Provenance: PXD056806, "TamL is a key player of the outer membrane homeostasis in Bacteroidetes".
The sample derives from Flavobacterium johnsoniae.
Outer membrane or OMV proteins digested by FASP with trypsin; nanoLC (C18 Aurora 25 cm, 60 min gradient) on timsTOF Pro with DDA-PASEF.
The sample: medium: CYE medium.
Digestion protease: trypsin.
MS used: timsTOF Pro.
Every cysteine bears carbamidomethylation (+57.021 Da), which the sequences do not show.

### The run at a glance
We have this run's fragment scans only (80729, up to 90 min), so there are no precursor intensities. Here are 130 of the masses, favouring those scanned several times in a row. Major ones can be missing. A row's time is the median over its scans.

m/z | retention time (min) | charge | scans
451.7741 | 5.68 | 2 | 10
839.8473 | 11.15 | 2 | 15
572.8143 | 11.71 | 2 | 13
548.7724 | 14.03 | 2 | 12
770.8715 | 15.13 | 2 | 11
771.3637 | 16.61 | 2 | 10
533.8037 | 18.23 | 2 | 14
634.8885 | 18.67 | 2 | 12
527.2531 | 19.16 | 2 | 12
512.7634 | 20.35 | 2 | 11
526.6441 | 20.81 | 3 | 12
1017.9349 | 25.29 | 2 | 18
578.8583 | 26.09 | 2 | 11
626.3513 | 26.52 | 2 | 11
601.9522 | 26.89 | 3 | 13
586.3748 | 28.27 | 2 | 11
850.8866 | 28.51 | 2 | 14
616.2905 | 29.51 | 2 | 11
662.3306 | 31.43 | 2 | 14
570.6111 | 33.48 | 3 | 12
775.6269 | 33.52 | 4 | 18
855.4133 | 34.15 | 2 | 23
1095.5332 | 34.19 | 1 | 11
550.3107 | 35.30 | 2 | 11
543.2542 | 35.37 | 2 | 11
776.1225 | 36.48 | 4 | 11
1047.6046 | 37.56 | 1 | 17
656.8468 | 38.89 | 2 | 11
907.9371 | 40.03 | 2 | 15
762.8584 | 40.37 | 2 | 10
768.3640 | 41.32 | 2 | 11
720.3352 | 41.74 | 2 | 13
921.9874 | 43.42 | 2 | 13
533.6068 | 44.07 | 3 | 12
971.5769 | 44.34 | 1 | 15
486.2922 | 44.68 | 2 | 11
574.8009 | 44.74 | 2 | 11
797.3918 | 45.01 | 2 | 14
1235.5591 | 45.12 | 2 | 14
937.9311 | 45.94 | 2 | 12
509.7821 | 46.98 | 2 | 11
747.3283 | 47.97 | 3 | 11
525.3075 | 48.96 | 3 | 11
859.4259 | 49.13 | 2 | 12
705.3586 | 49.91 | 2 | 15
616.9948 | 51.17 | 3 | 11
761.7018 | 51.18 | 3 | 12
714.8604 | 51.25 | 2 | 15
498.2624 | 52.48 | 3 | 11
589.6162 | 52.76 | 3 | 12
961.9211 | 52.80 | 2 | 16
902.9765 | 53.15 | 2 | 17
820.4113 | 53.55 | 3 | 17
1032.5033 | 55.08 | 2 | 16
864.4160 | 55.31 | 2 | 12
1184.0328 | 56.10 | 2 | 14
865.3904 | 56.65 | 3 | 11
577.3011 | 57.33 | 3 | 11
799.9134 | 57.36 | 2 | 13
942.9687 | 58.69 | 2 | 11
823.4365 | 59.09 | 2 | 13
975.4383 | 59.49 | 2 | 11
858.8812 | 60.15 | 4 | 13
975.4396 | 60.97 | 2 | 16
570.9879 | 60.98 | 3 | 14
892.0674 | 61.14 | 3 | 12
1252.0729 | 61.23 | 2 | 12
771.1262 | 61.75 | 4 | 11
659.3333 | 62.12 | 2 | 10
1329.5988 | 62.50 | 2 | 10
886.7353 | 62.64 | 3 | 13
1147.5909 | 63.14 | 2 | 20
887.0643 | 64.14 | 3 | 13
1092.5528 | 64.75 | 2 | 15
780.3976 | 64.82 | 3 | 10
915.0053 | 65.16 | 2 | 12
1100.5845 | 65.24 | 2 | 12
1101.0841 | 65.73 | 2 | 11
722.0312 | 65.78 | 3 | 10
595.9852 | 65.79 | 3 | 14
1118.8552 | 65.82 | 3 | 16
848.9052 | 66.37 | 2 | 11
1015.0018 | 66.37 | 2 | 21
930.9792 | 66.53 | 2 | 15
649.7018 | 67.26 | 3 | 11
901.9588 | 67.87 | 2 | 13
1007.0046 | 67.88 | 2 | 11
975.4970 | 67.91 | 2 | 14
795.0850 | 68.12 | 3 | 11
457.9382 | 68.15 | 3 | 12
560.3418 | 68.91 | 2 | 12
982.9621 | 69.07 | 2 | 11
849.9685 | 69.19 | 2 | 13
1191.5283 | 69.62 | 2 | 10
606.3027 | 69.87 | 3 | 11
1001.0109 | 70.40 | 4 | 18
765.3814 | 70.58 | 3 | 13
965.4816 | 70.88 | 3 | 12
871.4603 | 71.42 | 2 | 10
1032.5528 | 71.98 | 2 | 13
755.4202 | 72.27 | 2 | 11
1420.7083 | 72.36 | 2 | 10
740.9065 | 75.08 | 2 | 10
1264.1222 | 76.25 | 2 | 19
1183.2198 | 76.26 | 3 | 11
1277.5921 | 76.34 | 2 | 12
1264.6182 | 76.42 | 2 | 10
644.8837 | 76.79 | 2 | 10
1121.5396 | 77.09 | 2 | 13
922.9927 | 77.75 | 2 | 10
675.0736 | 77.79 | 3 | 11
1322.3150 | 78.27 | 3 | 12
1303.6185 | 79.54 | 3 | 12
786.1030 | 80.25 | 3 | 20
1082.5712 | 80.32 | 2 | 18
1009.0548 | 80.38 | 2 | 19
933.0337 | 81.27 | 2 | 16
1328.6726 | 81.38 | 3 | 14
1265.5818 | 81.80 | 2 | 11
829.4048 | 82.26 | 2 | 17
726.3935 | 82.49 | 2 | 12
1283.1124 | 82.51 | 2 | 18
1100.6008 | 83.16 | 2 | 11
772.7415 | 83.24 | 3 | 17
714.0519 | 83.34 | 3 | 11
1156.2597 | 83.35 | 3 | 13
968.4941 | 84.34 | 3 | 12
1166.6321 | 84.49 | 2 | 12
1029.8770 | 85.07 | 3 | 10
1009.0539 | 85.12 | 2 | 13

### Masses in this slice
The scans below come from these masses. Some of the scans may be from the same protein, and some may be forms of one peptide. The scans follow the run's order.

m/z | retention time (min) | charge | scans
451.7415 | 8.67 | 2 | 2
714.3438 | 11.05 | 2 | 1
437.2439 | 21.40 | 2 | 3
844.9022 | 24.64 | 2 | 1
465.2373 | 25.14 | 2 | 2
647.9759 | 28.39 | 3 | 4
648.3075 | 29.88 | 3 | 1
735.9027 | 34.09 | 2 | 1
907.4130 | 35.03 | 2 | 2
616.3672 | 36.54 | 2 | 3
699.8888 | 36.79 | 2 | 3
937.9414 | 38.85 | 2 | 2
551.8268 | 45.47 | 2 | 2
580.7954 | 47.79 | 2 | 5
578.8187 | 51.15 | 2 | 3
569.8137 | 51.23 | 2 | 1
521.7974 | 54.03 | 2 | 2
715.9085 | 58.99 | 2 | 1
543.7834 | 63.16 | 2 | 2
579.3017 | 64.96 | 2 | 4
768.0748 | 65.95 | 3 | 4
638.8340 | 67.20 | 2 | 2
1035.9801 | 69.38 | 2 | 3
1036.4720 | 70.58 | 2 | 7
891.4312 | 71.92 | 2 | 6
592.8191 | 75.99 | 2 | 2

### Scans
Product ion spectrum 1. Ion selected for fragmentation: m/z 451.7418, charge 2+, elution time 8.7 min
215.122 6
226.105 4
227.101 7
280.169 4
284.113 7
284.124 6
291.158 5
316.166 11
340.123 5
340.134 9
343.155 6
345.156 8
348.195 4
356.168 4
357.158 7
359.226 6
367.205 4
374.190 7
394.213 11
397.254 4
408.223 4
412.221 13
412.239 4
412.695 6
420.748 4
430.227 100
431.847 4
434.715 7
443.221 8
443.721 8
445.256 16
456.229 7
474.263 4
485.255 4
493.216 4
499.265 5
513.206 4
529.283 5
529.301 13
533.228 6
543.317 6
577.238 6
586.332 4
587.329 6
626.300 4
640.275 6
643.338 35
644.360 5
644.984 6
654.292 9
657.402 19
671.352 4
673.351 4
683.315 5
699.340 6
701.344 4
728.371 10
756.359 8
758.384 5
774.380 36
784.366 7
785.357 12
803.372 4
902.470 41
Peptide matches:
1. KMNVPEGK - secure
Source protein: TonB-linked outer membrane protein, SusC/RagA family (SAMN05444388_12128, A0A1M5VZ16)
What each peak is:
227.101  int. PE
284.124  int. PEG
345.156  int. MNV
356.168  b3-18
357.158  b3-17
374.190  b3
412.221  y4-18
430.227  y4
443.221  parent-17^2
443.721  parent-17^2 iso1
456.229  b4-17
529.301  y5
643.338  y6
671.352  a6
699.340  b6
728.371  a7
756.359  b7
774.380  y7
902.470  parent

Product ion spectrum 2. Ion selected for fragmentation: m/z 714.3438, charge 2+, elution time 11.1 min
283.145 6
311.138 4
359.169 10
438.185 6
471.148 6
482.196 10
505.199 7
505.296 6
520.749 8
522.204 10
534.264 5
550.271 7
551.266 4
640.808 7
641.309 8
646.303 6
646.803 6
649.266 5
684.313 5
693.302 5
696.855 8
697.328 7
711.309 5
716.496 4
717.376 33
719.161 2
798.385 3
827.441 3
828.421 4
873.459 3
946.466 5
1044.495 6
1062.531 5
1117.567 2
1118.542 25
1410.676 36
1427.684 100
Peptide matches:
1. FYGNTQPDKTEK - probable
Source protein: TonB-linked outer membrane protein, SusC/RagA family (SAMN05444388_12128, A0A1M5VZ16)
What each peak is:
283.145  a2
311.138  b2
482.196  b4
505.296  y4
550.271  y10-18^2
640.808  y11^2
641.309  y11^2 iso1
693.302  b6-18
711.309  b6
717.376  y6
1427.684  parent

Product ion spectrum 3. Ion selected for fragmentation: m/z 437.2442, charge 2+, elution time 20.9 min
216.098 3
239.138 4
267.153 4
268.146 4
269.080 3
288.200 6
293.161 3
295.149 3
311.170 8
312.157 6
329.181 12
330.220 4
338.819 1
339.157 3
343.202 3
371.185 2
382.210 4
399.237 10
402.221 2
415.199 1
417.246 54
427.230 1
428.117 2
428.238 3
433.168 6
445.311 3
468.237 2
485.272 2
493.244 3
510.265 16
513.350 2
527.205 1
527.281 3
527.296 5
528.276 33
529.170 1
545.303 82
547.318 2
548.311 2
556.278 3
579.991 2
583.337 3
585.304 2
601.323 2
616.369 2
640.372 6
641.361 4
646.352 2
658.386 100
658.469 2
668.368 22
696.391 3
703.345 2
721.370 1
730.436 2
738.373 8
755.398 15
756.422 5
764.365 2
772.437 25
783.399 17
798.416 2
Peptide matches:
1. TNLQELR - secure
Source protein: TonB-linked outer membrane protein, SusC/RagA family (SAMN05444388_12128, A0A1M5VZ16)
What each peak is:
216.098  b2
288.200  y2
311.170  b3-18
312.157  b3-17
329.181  b3
399.237  y3-18
417.246  y3
428.238  parent-18^2
527.296  y4-18
528.276  y4-17
545.303  y4
640.372  y5-18
641.361  y5-17
658.386  y5
755.398  y6-17
772.437  y6

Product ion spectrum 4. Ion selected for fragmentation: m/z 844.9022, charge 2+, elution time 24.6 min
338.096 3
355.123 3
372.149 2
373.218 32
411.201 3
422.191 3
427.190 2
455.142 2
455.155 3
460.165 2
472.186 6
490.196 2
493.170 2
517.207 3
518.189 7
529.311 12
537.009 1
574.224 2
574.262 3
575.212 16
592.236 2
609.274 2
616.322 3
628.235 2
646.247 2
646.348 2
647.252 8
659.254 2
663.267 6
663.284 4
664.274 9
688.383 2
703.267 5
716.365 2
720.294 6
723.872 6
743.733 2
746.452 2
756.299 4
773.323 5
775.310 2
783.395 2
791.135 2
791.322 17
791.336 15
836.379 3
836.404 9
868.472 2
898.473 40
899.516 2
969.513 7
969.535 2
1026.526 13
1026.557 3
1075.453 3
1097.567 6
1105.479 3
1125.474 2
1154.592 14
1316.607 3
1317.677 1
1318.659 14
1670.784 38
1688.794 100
Peptide matches:
1. QDQYGAGAPNASGVPTR - secure
Source protein: TonB-linked outer membrane protein, SusC/RagA family (SAMN05444388_12128, A0A1M5VZ16)
What each peak is:
355.123  b3-17
372.149  b3
373.218  y3
427.190  int. PNASG
517.207  b4-18
518.189  b4-17
529.311  y5
574.224  b5-18
575.212  b5-17
592.236  b5
646.247  b6-17
663.267  b6
703.267  b7-17
720.294  b7
773.323  b8-18
783.395  y8-18
791.336  b8
836.379  parent-17^2
898.473  y9
969.513  y10
1026.526  y11
1097.567  y12
1154.592  y13
1316.607  b14
1317.677  y14
1688.794  parent

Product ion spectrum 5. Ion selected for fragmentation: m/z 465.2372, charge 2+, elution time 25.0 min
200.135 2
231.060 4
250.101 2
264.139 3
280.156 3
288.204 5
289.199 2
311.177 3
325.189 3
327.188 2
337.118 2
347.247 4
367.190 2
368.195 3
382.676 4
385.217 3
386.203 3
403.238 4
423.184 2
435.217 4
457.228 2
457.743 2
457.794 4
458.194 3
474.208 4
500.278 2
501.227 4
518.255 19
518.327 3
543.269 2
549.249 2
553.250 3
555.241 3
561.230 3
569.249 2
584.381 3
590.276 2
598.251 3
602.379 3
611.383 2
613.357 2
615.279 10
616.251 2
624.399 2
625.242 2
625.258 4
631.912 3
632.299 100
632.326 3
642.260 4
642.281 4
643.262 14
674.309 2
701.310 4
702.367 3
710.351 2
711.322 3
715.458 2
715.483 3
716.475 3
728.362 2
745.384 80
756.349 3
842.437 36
Peptide matches:
1. SPLNDDLR - secure
Source protein: TonB-linked outer membrane protein, SusC/RagA family (SAMN05444388_12128, A0A1M5VZ16)
What each peak is:
231.060  int. DD
288.204  y2
325.189  int. PLN
385.217  y3-18
386.203  y3-17
403.238  y3
501.227  y4-17
518.255  y4
555.241  int. PLNDD
615.279  y5-17
625.242  b6-17
632.299  y5
642.281  b6
728.362  y6-17
745.384  y6
842.437  y7

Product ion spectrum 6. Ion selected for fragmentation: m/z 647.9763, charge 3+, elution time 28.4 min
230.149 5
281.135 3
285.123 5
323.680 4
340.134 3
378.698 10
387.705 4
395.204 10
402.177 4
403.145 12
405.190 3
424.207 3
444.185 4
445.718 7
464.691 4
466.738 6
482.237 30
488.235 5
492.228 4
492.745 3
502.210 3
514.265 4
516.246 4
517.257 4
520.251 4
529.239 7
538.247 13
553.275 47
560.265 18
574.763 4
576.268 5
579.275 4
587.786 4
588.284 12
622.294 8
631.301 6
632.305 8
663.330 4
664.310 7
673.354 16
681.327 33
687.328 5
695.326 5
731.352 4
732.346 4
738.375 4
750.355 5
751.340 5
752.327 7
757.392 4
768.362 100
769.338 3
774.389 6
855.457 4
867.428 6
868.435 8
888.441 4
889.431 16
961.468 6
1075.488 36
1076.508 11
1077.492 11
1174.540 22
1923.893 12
Peptide matches:
1. KTTNDITDADVSQASGYR - secure
Source protein: TonB-linked outer membrane protein, SusC/RagA family (SAMN05444388_12128, A0A1M5VZ16)
What each peak is:
230.149  b2
378.698  b7-18^2
387.705  b7^2
395.204  y3
403.145  int. TDAD
482.237  y4
529.239  b10-18^2
538.247  b10^2
553.275  y5
560.265  b5
579.275  b11-17^2
587.786  b11^2
622.294  b12-18^2
631.301  b12^2
663.330  y6-18
664.310  y6-17
673.354  b6
681.327  y6
695.326  b13^2
750.355  y7-18
751.340  y7-17
768.362  y7
774.389  b7
867.428  y8
889.431  b8
1075.488  b10
1174.540  b11

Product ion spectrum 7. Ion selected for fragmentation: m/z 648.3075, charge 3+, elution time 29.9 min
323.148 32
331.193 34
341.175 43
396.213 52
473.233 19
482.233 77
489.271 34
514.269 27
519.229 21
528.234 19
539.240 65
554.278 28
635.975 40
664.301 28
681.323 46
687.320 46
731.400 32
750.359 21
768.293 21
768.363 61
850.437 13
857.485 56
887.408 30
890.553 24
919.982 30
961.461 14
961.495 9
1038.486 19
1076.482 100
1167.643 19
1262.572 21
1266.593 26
Against scan 6, the neutral mass is about 0.99 Da heavier. Recurring here: scan 6's y4, y6 and y7. Moved by the same mass: scan 6's b10 to 1076.482.
Peptide matches:
1. KTTN[+0.9840]DITDADVSQASGYR - favoured
Source protein: TonB-linked outer membrane protein, SusC/RagA family (SAMN05444388_12128, A0A1M5VZ16), if the peptide is right
What each peak is:
331.193  b3
341.175  y6^2
482.233  y4
664.301  y6-17
681.323  y6
687.320  b13-17^2
750.359  y7-18
768.363  y7
961.461  b9
1076.482  b10
1262.572  b12

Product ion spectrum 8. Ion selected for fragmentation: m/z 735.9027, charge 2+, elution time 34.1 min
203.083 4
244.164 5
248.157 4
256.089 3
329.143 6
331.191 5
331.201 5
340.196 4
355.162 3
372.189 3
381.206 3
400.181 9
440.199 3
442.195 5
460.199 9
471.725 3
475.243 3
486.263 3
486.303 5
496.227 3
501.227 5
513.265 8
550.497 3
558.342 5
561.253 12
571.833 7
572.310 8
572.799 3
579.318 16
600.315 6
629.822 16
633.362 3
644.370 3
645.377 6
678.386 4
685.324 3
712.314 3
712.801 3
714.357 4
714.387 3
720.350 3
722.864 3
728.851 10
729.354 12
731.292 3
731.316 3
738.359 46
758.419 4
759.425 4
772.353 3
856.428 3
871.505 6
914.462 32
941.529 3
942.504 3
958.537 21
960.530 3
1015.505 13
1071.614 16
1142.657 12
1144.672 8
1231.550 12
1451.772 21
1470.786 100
Peptide matches:
1. N[+0.9840]NVALSLNSAPNKK - probable
Source protein: TonB-linked outer membrane protein, SusC/RagA family (SAMN05444388_12128, A0A1M5VZ16)
What each peak is:
329.143  b3
340.196  int. PNK
372.189  a4
400.181  b4
486.303  y4
513.265  b5
571.833  y11^2
644.370  y6
678.386  y13^2
758.419  y7
871.505  y8
914.462  b9
958.537  y9
1071.614  y10
1142.657  y11
1470.786  parent

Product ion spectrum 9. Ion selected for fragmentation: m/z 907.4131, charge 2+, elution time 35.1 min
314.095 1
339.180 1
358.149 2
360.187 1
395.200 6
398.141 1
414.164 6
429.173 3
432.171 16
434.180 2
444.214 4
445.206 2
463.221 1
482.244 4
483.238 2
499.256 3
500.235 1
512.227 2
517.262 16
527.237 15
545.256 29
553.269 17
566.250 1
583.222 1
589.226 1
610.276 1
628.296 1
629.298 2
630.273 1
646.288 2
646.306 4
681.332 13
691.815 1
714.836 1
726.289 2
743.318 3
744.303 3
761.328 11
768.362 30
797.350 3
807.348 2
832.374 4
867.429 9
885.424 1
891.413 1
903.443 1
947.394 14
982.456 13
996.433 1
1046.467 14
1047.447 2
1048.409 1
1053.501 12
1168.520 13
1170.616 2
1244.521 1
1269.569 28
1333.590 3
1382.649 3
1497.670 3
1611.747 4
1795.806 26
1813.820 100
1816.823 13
Relative to scan 6, the neutral mass is about 128.10 Da lighter. The peaks in common include scan 6's y3, y4, y5, y6, y7 and y8. Moved by the same mass: scan 6's b5 to 432.171 (b4 here), b6 to 545.256 (b5 here), b7 to 646.306 (b6 here), b8 to 761.328 (b7 here), b10 to 947.394 (b9 here).
Peptide matches:
1. TTNDITDADVSQASGYR - secure
Source protein: TonB-linked outer membrane protein, SusC/RagA family (SAMN05444388_12128, A0A1M5VZ16)
What each peak is:
395.200  y3
414.164  b4-18
432.171  b4
482.244  y4
517.262  a5
527.237  b5-18
545.256  b5
553.269  y5
628.296  b6-18
646.306  b6
681.332  y6
743.318  b7-18
744.303  b7-17
761.328  b7
768.362  y7
797.350  y15-18^2
832.374  b8
867.429  y8
947.394  b9
982.456  y9
1046.467  b10
1053.501  y10
1168.520  y11
1244.521  b12-17
1269.569  y12
1382.649  y13
1497.670  y14
1611.747  y15
1813.820  parent

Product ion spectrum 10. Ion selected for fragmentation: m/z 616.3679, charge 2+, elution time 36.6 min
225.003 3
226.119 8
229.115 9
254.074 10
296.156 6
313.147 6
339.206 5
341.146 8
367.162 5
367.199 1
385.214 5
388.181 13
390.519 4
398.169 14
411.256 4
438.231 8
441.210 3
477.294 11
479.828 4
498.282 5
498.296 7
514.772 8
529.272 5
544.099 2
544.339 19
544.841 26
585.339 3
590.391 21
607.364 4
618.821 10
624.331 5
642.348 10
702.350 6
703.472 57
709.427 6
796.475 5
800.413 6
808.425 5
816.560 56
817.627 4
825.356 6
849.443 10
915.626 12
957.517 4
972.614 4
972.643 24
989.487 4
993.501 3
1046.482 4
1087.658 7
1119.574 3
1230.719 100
Peptide matches:
1. GSN[+0.9840]GVILITTKK - secure
Source protein: TonB-linked outer membrane protein, SusC/RagA family (SAMN05444388_12128, A0A1M5VZ16)
What each peak is:
398.169  b5-18
477.294  y4
529.272  b6
544.339  y10^2
590.391  y5
607.364  parent-18^2
624.331  b7-18
642.348  b7
703.472  y6
816.560  y7
915.626  y8
957.517  b10
972.643  y9
1087.658  y10

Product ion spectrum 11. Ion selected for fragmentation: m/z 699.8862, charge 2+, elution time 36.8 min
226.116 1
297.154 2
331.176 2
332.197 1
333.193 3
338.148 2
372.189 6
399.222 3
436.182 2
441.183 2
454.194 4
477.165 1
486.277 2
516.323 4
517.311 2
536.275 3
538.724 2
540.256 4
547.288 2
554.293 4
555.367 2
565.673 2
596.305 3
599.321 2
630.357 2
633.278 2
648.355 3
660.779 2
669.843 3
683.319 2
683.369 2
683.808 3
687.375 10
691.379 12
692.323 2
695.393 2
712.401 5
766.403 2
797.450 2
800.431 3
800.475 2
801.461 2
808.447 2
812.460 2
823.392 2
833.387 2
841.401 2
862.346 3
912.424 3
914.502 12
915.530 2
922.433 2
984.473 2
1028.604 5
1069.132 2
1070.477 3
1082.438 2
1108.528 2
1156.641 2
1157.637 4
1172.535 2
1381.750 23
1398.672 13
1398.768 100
Peptide matches:
1. NKEINLGNALQGK - secure
Source protein: TonB-linked outer membrane protein, SusC/RagA family (SAMN05444388_12128, A0A1M5VZ16)
What each peak is:
226.116  b2-17
332.197  y3
372.189  b3
516.323  y5
599.321  b5
630.357  y6
687.375  y7
691.379  parent-17^2
712.401  b6
800.475  y8
914.502  y9
1156.641  y11

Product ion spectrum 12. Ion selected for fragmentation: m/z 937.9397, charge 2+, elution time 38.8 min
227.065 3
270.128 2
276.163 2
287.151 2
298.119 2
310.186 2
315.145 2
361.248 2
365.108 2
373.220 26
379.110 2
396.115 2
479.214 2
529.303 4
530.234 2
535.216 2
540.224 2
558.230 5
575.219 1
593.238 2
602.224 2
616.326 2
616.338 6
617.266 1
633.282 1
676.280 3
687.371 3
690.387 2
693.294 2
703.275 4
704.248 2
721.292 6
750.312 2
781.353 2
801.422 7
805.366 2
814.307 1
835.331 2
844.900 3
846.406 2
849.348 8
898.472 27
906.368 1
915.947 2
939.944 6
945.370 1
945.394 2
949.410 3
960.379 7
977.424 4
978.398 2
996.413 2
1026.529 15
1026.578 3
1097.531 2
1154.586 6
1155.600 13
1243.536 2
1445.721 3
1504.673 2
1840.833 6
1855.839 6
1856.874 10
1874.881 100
Relative to scan 4, this peptide measures about 186.08 Da heavier. The peaks in common include that scan's y3, y5, y9, y11 and y13. Moved by the same mass: scan 4's b3 to 558.230 (b4 here), b6 to 849.348 (b7 here), b7 to 906.368 (b8 here), b8 to 977.424 (b9 here).
Peptide matches:
1. WQDQYGAGAPNASGVPTR - secure
Source protein: TonB-linked outer membrane protein, SusC/RagA family (SAMN05444388_12128, A0A1M5VZ16)
What each peak is:
276.163  y2
287.151  a2
298.119  b2-17
315.145  b2
373.220  y3
529.303  y5
530.234  a4
535.216  int. QDQY
540.224  b4-18
558.230  b4
616.338  y6
687.371  y7
693.294  a5
703.275  b5-18
721.292  b5
801.422  y8
844.900  y17^2
849.348  b7
898.472  y9
906.368  b8
949.410  a9
960.379  b9-17
977.424  b9
1026.529  y11
1154.586  y13
1445.721  y15
1874.881  parent

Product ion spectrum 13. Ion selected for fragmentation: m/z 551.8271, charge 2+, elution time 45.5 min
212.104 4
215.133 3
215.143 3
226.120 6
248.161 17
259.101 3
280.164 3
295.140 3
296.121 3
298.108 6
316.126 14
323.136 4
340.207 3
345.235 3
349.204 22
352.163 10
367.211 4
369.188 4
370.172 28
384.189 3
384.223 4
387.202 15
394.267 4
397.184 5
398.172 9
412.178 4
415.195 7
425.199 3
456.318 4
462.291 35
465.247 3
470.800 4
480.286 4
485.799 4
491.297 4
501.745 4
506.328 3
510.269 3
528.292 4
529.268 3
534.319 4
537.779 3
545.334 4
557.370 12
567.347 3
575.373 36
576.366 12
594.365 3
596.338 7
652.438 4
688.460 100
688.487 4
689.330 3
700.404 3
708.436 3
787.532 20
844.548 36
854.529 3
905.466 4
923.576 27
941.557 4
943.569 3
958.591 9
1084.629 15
Peptide matches:
1. GSNGVILITTK - secure
Source protein: TonB-linked outer membrane protein, SusC/RagA family (SAMN05444388_12128, A0A1M5VZ16)
What each peak is:
248.161  y2
259.101  b3
316.126  b4
349.204  y3
384.223  int. NGVI
394.267  y7^2
397.184  b5-18
398.172  b5-17
415.195  b5
462.291  y4
470.800  y9-18^2
510.269  b6-18
557.370  y5-18
575.373  y5
688.460  y6
787.532  y7
844.548  y8
941.557  y9-17
958.591  y9

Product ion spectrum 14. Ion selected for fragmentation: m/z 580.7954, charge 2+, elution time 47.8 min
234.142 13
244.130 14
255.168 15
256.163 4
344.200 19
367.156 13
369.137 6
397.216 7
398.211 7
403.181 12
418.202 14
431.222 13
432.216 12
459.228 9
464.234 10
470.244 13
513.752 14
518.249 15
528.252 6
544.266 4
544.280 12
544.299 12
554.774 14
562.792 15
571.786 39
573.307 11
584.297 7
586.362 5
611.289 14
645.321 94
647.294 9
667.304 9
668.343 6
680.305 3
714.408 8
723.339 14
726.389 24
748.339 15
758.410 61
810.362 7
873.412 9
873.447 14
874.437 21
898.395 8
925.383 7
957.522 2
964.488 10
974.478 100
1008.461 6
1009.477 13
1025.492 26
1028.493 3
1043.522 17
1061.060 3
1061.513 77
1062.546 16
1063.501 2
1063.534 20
Peptide matches:
1. VSTDLTFYSK - secure
Source protein: TonB-linked outer membrane protein, SusC/RagA family (SAMN05444388_12128, A0A1M5VZ16)
What each peak is:
234.142  y2
397.216  y3
403.181  b4
544.280  y4
571.786  parent-18^2
645.321  y5
758.410  y6
873.447  y7
974.478  y8
1043.522  y9-18
1061.513  y9

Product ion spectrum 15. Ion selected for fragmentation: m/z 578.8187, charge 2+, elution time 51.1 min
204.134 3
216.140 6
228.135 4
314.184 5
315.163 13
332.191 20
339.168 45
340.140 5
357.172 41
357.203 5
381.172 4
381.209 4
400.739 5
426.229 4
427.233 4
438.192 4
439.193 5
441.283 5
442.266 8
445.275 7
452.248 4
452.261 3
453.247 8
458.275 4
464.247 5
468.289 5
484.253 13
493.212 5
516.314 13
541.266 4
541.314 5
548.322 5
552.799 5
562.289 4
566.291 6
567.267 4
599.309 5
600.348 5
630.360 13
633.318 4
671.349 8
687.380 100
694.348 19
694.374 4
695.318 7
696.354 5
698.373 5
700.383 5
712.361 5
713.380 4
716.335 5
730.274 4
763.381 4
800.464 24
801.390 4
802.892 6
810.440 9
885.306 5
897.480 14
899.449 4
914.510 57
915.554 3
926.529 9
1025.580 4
Against scan 11, this peptide measures about 242.13 Da lighter. Shared peaks include that scan's y3, y5, y6, y7, y8 and y9.
Peptide matches:
1. EINLGNALQGK - secure
Source protein: TonB-linked outer membrane protein, SusC/RagA family (SAMN05444388_12128, A0A1M5VZ16)
What each peak is:
204.134  y2
228.135  int. IN
314.184  y3-18
315.163  y3-17
332.191  y3
339.168  b3-18
357.172  b3
400.739  y8^2
427.233  int. NALQ
445.275  y4
452.248  b4-18
516.314  y5
630.360  y6
687.380  y7
694.348  b7-18
712.361  b7
800.464  y8
897.480  y9-17
914.510  y9

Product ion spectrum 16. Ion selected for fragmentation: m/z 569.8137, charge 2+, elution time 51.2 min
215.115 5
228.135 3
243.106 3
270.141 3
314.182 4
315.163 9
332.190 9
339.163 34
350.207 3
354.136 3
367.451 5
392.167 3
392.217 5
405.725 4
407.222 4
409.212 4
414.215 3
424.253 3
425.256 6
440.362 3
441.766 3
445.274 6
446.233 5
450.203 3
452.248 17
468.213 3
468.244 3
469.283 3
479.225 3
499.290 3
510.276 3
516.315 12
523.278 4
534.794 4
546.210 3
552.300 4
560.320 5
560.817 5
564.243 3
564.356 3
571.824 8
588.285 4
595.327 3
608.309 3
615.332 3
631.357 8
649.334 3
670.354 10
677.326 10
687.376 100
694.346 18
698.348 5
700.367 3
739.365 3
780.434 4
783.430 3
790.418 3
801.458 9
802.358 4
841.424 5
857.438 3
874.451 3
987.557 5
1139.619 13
Compared with scan 15, this peptide measures about 18.01 Da lighter. The peaks in common include that scan's y3, y4, y5 and y7. Shifted by that mass: that scan's b3 to 339.163, b7 to 694.346.
Peptide matches:
1. [-18.0106]-EINLGNALQGK - favoured
Source protein: TonB-linked outer membrane protein, SusC/RagA family (SAMN05444388_12128, A0A1M5VZ16), if the peptide is right
What each peak is:
243.106  int. GNA
314.182  y3-18
315.163  y3-17
332.190  y3
339.163  b3
392.217  y8-17^2
424.253  a4
445.274  y4
452.248  b4
499.290  y5-17
516.315  y5
670.354  y7-17
677.326  b7-17
687.376  y7
694.346  b7
783.430  y8-17

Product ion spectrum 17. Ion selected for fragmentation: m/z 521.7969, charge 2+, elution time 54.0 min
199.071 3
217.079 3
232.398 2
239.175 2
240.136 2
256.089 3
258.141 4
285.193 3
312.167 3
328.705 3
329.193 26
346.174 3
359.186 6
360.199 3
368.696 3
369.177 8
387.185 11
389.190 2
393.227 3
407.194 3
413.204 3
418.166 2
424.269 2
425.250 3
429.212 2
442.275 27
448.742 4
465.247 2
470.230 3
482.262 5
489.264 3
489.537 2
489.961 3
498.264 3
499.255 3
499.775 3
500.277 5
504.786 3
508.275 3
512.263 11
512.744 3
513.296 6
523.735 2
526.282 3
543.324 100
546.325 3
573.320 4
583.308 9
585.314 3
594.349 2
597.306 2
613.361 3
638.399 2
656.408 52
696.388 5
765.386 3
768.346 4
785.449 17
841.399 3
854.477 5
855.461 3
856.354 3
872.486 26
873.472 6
Peptide matches:
1. GLSEITLPGR - secure
Source protein: TonB-linked outer membrane protein, SusC/RagA family (SAMN05444388_12128, A0A1M5VZ16)
What each peak is:
199.071  int. SE-18
217.079  int. SE
240.136  b3-18
258.141  b3
312.167  y3-17
328.705  y6^2
329.193  y3
369.177  b4-18
387.185  b4
393.227  y7^2
425.250  y4-17
442.275  y4
482.262  b5-18
500.277  b5
543.324  y5
583.308  b6-18
638.399  y6-18
656.408  y6
696.388  b7-18
785.449  y7
854.477  y8-18
855.461  y8-17
872.486  y8

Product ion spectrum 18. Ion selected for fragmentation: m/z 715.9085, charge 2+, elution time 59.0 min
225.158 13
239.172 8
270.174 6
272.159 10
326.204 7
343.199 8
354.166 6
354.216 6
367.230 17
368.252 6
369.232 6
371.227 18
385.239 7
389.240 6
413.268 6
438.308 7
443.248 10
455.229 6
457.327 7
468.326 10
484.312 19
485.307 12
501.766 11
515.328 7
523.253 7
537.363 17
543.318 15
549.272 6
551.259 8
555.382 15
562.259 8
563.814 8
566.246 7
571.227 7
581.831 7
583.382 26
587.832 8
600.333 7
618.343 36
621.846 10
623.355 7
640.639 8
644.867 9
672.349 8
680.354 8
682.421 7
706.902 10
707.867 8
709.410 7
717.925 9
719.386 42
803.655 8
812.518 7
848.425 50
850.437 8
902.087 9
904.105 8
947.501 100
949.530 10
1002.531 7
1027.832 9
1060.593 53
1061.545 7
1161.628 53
Peptide matches:
1. VAVTLVETTQELK - secure
Source protein: TonB-linked outer membrane protein, SusC/RagA family (SAMN05444388_12128, A0A1M5VZ16)
What each peak is:
272.159  int. AVT
371.227  b4
389.240  y3
443.248  int. TLVE
484.312  b5
555.382  a6
583.382  b6
600.333  y5-18
618.343  y5
621.846  y11-18^2
706.902  parent-18^2
719.386  y6
848.425  y7
947.501  y8
1060.593  y9
1161.628  y10

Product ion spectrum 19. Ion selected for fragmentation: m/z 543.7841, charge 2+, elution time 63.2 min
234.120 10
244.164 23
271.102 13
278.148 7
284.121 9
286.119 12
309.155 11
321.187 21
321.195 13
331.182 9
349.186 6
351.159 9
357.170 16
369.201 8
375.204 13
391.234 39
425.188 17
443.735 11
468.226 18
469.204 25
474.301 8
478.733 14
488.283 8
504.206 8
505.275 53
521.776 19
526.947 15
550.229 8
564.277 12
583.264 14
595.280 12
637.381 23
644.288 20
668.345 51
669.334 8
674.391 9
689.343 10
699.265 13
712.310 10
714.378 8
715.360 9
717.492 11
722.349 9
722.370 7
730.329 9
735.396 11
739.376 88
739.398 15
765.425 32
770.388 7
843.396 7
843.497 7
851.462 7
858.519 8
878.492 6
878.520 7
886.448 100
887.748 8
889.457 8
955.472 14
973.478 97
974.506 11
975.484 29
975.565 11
Peptide matches:
1. ISFAYNFPK - secure
Source protein: TonB-linked outer membrane protein, SusC/RagA family (SAMN05444388_12128, A0A1M5VZ16)
What each peak is:
244.164  y2
391.234  y3
443.735  y7^2
469.204  int. SFAY
478.733  y8-17^2
505.275  y4
564.277  b5-18
668.345  y5
722.349  y6-17
739.376  y6
843.396  b7
886.448  y7
955.472  y8-18
973.478  y8

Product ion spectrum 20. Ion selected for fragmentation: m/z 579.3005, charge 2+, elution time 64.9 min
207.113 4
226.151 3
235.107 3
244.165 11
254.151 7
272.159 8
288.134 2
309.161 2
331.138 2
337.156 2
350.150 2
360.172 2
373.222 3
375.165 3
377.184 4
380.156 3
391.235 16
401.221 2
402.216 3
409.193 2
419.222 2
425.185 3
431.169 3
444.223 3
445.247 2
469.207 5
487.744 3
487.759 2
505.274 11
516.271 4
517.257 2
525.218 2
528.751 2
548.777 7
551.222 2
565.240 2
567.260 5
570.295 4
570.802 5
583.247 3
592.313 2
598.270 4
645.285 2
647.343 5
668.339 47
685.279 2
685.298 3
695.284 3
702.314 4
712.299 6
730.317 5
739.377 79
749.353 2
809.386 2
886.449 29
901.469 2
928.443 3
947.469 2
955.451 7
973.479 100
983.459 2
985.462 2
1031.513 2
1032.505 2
Against scan 19, the neutral mass is about 71.03 Da heavier. Recurring here: that scan's y2, y3, y4, y5, y6, y7 and y8.
Peptide matches:
1. AISFAYNFPK - secure
Source protein: TonB-linked outer membrane protein, SusC/RagA family (SAMN05444388_12128, A0A1M5VZ16)
What each peak is:
207.113  int. SF-28
235.107  int. SF
244.165  y2
254.151  b3-18
272.159  b3
373.222  y3-18
391.235  y3
401.221  b4-18
419.222  b4
425.185  int. YNF
469.207  int. SFAY
505.274  y4
570.295  parent-18^2
668.339  y5
739.377  y6
749.353  b7-18
886.449  y7
955.451  y8-18
973.479  y8

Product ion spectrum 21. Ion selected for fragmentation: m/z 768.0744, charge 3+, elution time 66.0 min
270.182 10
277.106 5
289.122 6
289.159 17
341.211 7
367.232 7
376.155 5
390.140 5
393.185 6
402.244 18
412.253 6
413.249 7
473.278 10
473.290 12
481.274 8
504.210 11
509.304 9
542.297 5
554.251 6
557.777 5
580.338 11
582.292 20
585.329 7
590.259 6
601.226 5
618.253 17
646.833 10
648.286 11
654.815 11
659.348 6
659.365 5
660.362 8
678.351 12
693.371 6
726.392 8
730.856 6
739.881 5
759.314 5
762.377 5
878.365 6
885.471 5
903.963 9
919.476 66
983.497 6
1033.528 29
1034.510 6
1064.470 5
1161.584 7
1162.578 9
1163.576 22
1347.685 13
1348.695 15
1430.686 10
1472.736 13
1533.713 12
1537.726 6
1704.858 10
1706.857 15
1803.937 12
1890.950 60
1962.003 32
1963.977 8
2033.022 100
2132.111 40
Peptide matches:
1. GIVAASVEVQGKPFSAITDAEGR - probable
Source protein: TonB-linked outer membrane protein, SusC/RagA family (SAMN05444388_12128, A0A1M5VZ16)
What each peak is:
270.182  b3
412.253  b5
481.274  b6-18
582.292  y11^2
678.351  y20^3
1163.576  y11
1348.695  y13
1704.858  y16
1803.937  y17
1890.950  y18
1962.003  y19
2033.022  y20
2132.111  y21
Probably mixed in: DIM[+15.9949]QNPYWAINR, 2+, precursor 768.86. Ions: b3 376.155, y5 659.365, y8 1033.528, y9 1161.584

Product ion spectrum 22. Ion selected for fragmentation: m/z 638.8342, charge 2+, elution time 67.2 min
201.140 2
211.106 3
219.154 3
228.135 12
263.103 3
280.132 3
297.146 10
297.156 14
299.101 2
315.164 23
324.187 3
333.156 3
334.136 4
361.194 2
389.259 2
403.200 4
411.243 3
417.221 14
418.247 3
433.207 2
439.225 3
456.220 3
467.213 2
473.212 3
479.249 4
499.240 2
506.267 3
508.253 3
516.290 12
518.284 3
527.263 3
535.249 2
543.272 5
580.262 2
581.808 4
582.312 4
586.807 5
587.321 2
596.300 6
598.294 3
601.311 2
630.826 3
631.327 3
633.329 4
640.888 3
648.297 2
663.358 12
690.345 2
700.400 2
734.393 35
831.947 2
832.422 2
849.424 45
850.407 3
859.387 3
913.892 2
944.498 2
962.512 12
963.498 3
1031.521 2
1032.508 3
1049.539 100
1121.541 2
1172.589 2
Peptide matches:
1. NISLDAFVGANR - secure
Source protein: TonB-linked outer membrane protein, SusC/RagA family (SAMN05444388_12128, A0A1M5VZ16)
What each peak is:
211.106  b2-17
228.135  b2
297.156  b3-18
315.164  b3
417.221  y4
433.207  int. DAFV
516.290  y5
543.272  b5
581.808  y11^2
582.312  y11^2 iso1
596.300  b6-18
663.358  y6
734.393  y7
849.424  y8
944.498  y9-18
962.512  y9
1031.521  y10-18
1032.508  y10-17
1049.539  y10

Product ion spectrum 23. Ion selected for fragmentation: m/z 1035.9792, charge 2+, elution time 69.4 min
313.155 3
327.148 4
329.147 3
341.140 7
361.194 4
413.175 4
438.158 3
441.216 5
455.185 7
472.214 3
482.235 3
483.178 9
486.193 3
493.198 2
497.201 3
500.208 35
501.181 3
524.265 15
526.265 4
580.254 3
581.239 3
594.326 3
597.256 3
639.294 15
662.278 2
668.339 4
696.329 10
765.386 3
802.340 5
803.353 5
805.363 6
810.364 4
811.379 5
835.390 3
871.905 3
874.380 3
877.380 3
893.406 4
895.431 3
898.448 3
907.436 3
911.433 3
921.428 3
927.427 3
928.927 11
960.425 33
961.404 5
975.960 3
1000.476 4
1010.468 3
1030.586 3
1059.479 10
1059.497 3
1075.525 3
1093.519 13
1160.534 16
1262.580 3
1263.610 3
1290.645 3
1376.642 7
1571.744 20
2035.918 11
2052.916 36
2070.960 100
Peptide matches:
1. DVNGNPVNTTVSAYDYWR - secure
Source protein: TonB-linked outer membrane protein, SusC/RagA family (SAMN05444388_12128, A0A1M5VZ16)
What each peak is:
329.147  b3
361.194  y2
472.214  a5
483.178  b5-17
500.208  b5
524.265  y3
597.256  b6
639.294  y4
696.329  b7
802.340  y5
810.364  b8
871.905  y15^2
893.406  b9-18
911.433  b9
928.927  y16^2
960.425  y7
1059.497  y8
1093.519  b11-18
1160.534  y9
1571.744  y13

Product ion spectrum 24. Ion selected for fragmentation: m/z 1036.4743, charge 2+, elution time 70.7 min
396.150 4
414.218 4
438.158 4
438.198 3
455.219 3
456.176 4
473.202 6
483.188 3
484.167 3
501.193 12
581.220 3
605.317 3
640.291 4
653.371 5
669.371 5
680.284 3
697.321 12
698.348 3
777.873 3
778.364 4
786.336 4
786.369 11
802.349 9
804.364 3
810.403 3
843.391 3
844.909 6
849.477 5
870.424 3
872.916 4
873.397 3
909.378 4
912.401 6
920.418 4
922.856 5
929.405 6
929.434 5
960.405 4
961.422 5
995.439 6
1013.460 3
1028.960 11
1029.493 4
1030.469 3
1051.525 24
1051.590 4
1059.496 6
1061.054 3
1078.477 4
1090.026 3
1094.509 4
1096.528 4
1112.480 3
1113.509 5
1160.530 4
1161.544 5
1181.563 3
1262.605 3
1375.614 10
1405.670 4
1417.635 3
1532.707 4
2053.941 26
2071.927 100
Compared with scan 23, the neutral mass is about 0.99 Da heavier. The peaks in common include that scan's y5, y7, y8 and y9. Shifted by that mass, divided by the ion's charge: scan 23's b5 to 501.193, b7 to 697.321, y16^2 to 929.434.
Peptide matches:
1. DVN[+0.9840]GNPVNTTVSAYDYWR - probable
Source protein: TonB-linked outer membrane protein, SusC/RagA family (SAMN05444388_12128, A0A1M5VZ16)
What each peak is:
483.188  b5-18
484.167  b5-17
501.193  b5
581.220  b6-17
680.284  b7-17
697.321  b7
777.873  y13-17^2
786.369  y13^2
802.349  y5
843.391  y14^2
873.397  y6
912.401  b9
920.418  y16-18^2
929.434  y16^2
960.405  y7
995.439  b10-18
1013.460  b10
1059.496  y8
1094.509  b11-18
1160.530  y9
1181.563  b12-18
1375.614  y11
2071.927  parent

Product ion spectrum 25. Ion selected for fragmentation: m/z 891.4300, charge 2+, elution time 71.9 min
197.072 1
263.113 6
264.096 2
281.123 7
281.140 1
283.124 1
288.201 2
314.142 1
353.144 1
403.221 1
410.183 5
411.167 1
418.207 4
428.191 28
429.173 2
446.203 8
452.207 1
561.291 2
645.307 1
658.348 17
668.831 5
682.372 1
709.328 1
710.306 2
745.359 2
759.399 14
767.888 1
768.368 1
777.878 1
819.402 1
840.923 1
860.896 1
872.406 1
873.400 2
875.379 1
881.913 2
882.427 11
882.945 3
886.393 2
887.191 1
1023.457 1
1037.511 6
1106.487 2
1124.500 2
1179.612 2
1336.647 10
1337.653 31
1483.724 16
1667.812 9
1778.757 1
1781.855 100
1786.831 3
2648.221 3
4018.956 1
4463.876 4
Peptide matches:
1. NPSFPTTFMTPGTDIR - secure
Source protein: TonB-linked outer membrane protein, SusC/RagA family (SAMN05444388_12128, A0A1M5VZ16)
What each peak is:
281.123  b3-18
288.201  y2
418.207  a4
428.191  b4-18
429.173  b4-17
446.203  b4
561.291  y5
658.348  y6
668.831  y12^2
745.359  b7
759.399  y7
873.400  y8-17
875.379  b8-17
882.427  parent-18^2
1023.457  b9
1037.511  y9
1106.487  b10-18
1124.500  b10
1336.647  y12
1483.724  y13
1667.812  y15
1781.855  parent

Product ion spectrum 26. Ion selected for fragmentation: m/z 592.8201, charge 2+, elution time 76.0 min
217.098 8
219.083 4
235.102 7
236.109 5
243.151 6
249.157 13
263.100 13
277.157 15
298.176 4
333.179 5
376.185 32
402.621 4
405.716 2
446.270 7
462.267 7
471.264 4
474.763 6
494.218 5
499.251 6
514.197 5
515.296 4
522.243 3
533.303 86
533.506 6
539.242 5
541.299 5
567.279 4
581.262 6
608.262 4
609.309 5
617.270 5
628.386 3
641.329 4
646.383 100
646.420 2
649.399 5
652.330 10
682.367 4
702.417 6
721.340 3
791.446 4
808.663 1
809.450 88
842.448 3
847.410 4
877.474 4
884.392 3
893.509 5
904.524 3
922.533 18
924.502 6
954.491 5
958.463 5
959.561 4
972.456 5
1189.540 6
Peptide matches:
1. DFLYLSLTGR - secure
Source protein: TonB-linked outer membrane protein, SusC/RagA family (SAMN05444388_12128, A0A1M5VZ16)
What each peak is:
263.100  b2
376.185  b3
446.270  y4
515.296  y5-18
533.303  y5
539.242  b4
646.383  y6
652.330  b5
791.446  y7-18
809.450  y7
904.524  y8-18
922.533  y8

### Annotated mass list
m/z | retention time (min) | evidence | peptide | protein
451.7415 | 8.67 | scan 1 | KMNVPEGK | TonB-linked outer membrane protein, SusC/RagA family (A0A1M5VZ16)
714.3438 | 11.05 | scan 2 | FYGNTQPDKTEK | TonB-linked outer membrane protein, SusC/RagA family (A0A1M5VZ16)
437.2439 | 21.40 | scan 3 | TNLQELR | TonB-linked outer membrane protein, SusC/RagA family (A0A1M5VZ16)
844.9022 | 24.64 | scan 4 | QDQYGAGAPNASGVPTR | TonB-linked outer membrane protein, SusC/RagA family (A0A1M5VZ16)
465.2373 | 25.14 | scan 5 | SPLNDDLR | TonB-linked outer membrane protein, SusC/RagA family (A0A1M5VZ16)
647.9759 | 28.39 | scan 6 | KTTNDITDADVSQASGYR | TonB-linked outer membrane protein, SusC/RagA family (A0A1M5VZ16)
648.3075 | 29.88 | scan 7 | KTTN[+0.9840]DITDADVSQASGYR (uncertain) | TonB-linked outer membrane protein, SusC/RagA family (A0A1M5VZ16), if the peptide is right
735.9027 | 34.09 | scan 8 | N[+0.9840]NVALSLNSAPNKK | TonB-linked outer membrane protein, SusC/RagA family (A0A1M5VZ16)
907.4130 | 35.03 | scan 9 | TTNDITDADVSQASGYR | TonB-linked outer membrane protein, SusC/RagA family (A0A1M5VZ16)
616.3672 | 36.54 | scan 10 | GSN[+0.9840]GVILITTKK | TonB-linked outer membrane protein, SusC/RagA family (A0A1M5VZ16)
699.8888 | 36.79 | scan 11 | NKEINLGNALQGK | TonB-linked outer membrane protein, SusC/RagA family (A0A1M5VZ16)
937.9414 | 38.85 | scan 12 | WQDQYGAGAPNASGVPTR | TonB-linked outer membrane protein, SusC/RagA family (A0A1M5VZ16)
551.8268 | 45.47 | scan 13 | GSNGVILITTK | TonB-linked outer membrane protein, SusC/RagA family (A0A1M5VZ16)
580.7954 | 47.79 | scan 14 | VSTDLTFYSK | TonB-linked outer membrane protein, SusC/RagA family (A0A1M5VZ16)
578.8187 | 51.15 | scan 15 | EINLGNALQGK | TonB-linked outer membrane protein, SusC/RagA family (A0A1M5VZ16)
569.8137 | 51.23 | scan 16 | [-18.0106]-EINLGNALQGK (uncertain) | TonB-linked outer membrane protein, SusC/RagA family (A0A1M5VZ16), if the peptide is right
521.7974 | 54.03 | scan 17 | GLSEITLPGR | TonB-linked outer membrane protein, SusC/RagA family (A0A1M5VZ16)
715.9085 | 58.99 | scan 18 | VAVTLVETTQELK | TonB-linked outer membrane protein, SusC/RagA family (A0A1M5VZ16)
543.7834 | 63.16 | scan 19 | ISFAYNFPK | TonB-linked outer membrane protein, SusC/RagA family (A0A1M5VZ16)
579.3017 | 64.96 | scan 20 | AISFAYNFPK | TonB-linked outer membrane protein, SusC/RagA family (A0A1M5VZ16)
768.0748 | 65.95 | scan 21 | GIVAASVEVQGKPFSAITDAEGR | TonB-linked outer membrane protein, SusC/RagA family (A0A1M5VZ16)
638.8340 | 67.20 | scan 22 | NISLDAFVGANR | TonB-linked outer membrane protein, SusC/RagA family (A0A1M5VZ16)
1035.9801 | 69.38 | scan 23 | DVNGNPVNTTVSAYDYWR | TonB-linked outer membrane protein, SusC/RagA family (A0A1M5VZ16)
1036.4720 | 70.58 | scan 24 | DVN[+0.9840]GNPVNTTVSAYDYWR | TonB-linked outer membrane protein, SusC/RagA family (A0A1M5VZ16)
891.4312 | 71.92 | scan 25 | NPSFPTTFMTPGTDIR | TonB-linked outer membrane protein, SusC/RagA family (A0A1M5VZ16)
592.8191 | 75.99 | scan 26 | DFLYLSLTGR | TonB-linked outer membrane protein, SusC/RagA family (A0A1M5VZ16)

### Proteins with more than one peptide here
- Scans 1, 2, 3, 4, 5, 6, 8, 9, 10, 11, 12, 13, 14, 15, 17, 18, 19, 20, 21, 22, 23, 24, 25 and 26: 23 peptides of TonB-linked outer membrane protein, SusC/RagA family (SAMN05444388_12128, A0A1M5VZ16). These scans cover residues 36-58, 60-67, 91-103, 134-146, 235-246, 272-289, 291-297, 377-390, 416-431, 462-469, 542-553, 575-586, 606-615, 724-751, 902-911, 921-938 and 958-967 of its 1030 residues. Scans 7 and 16 may belong here too.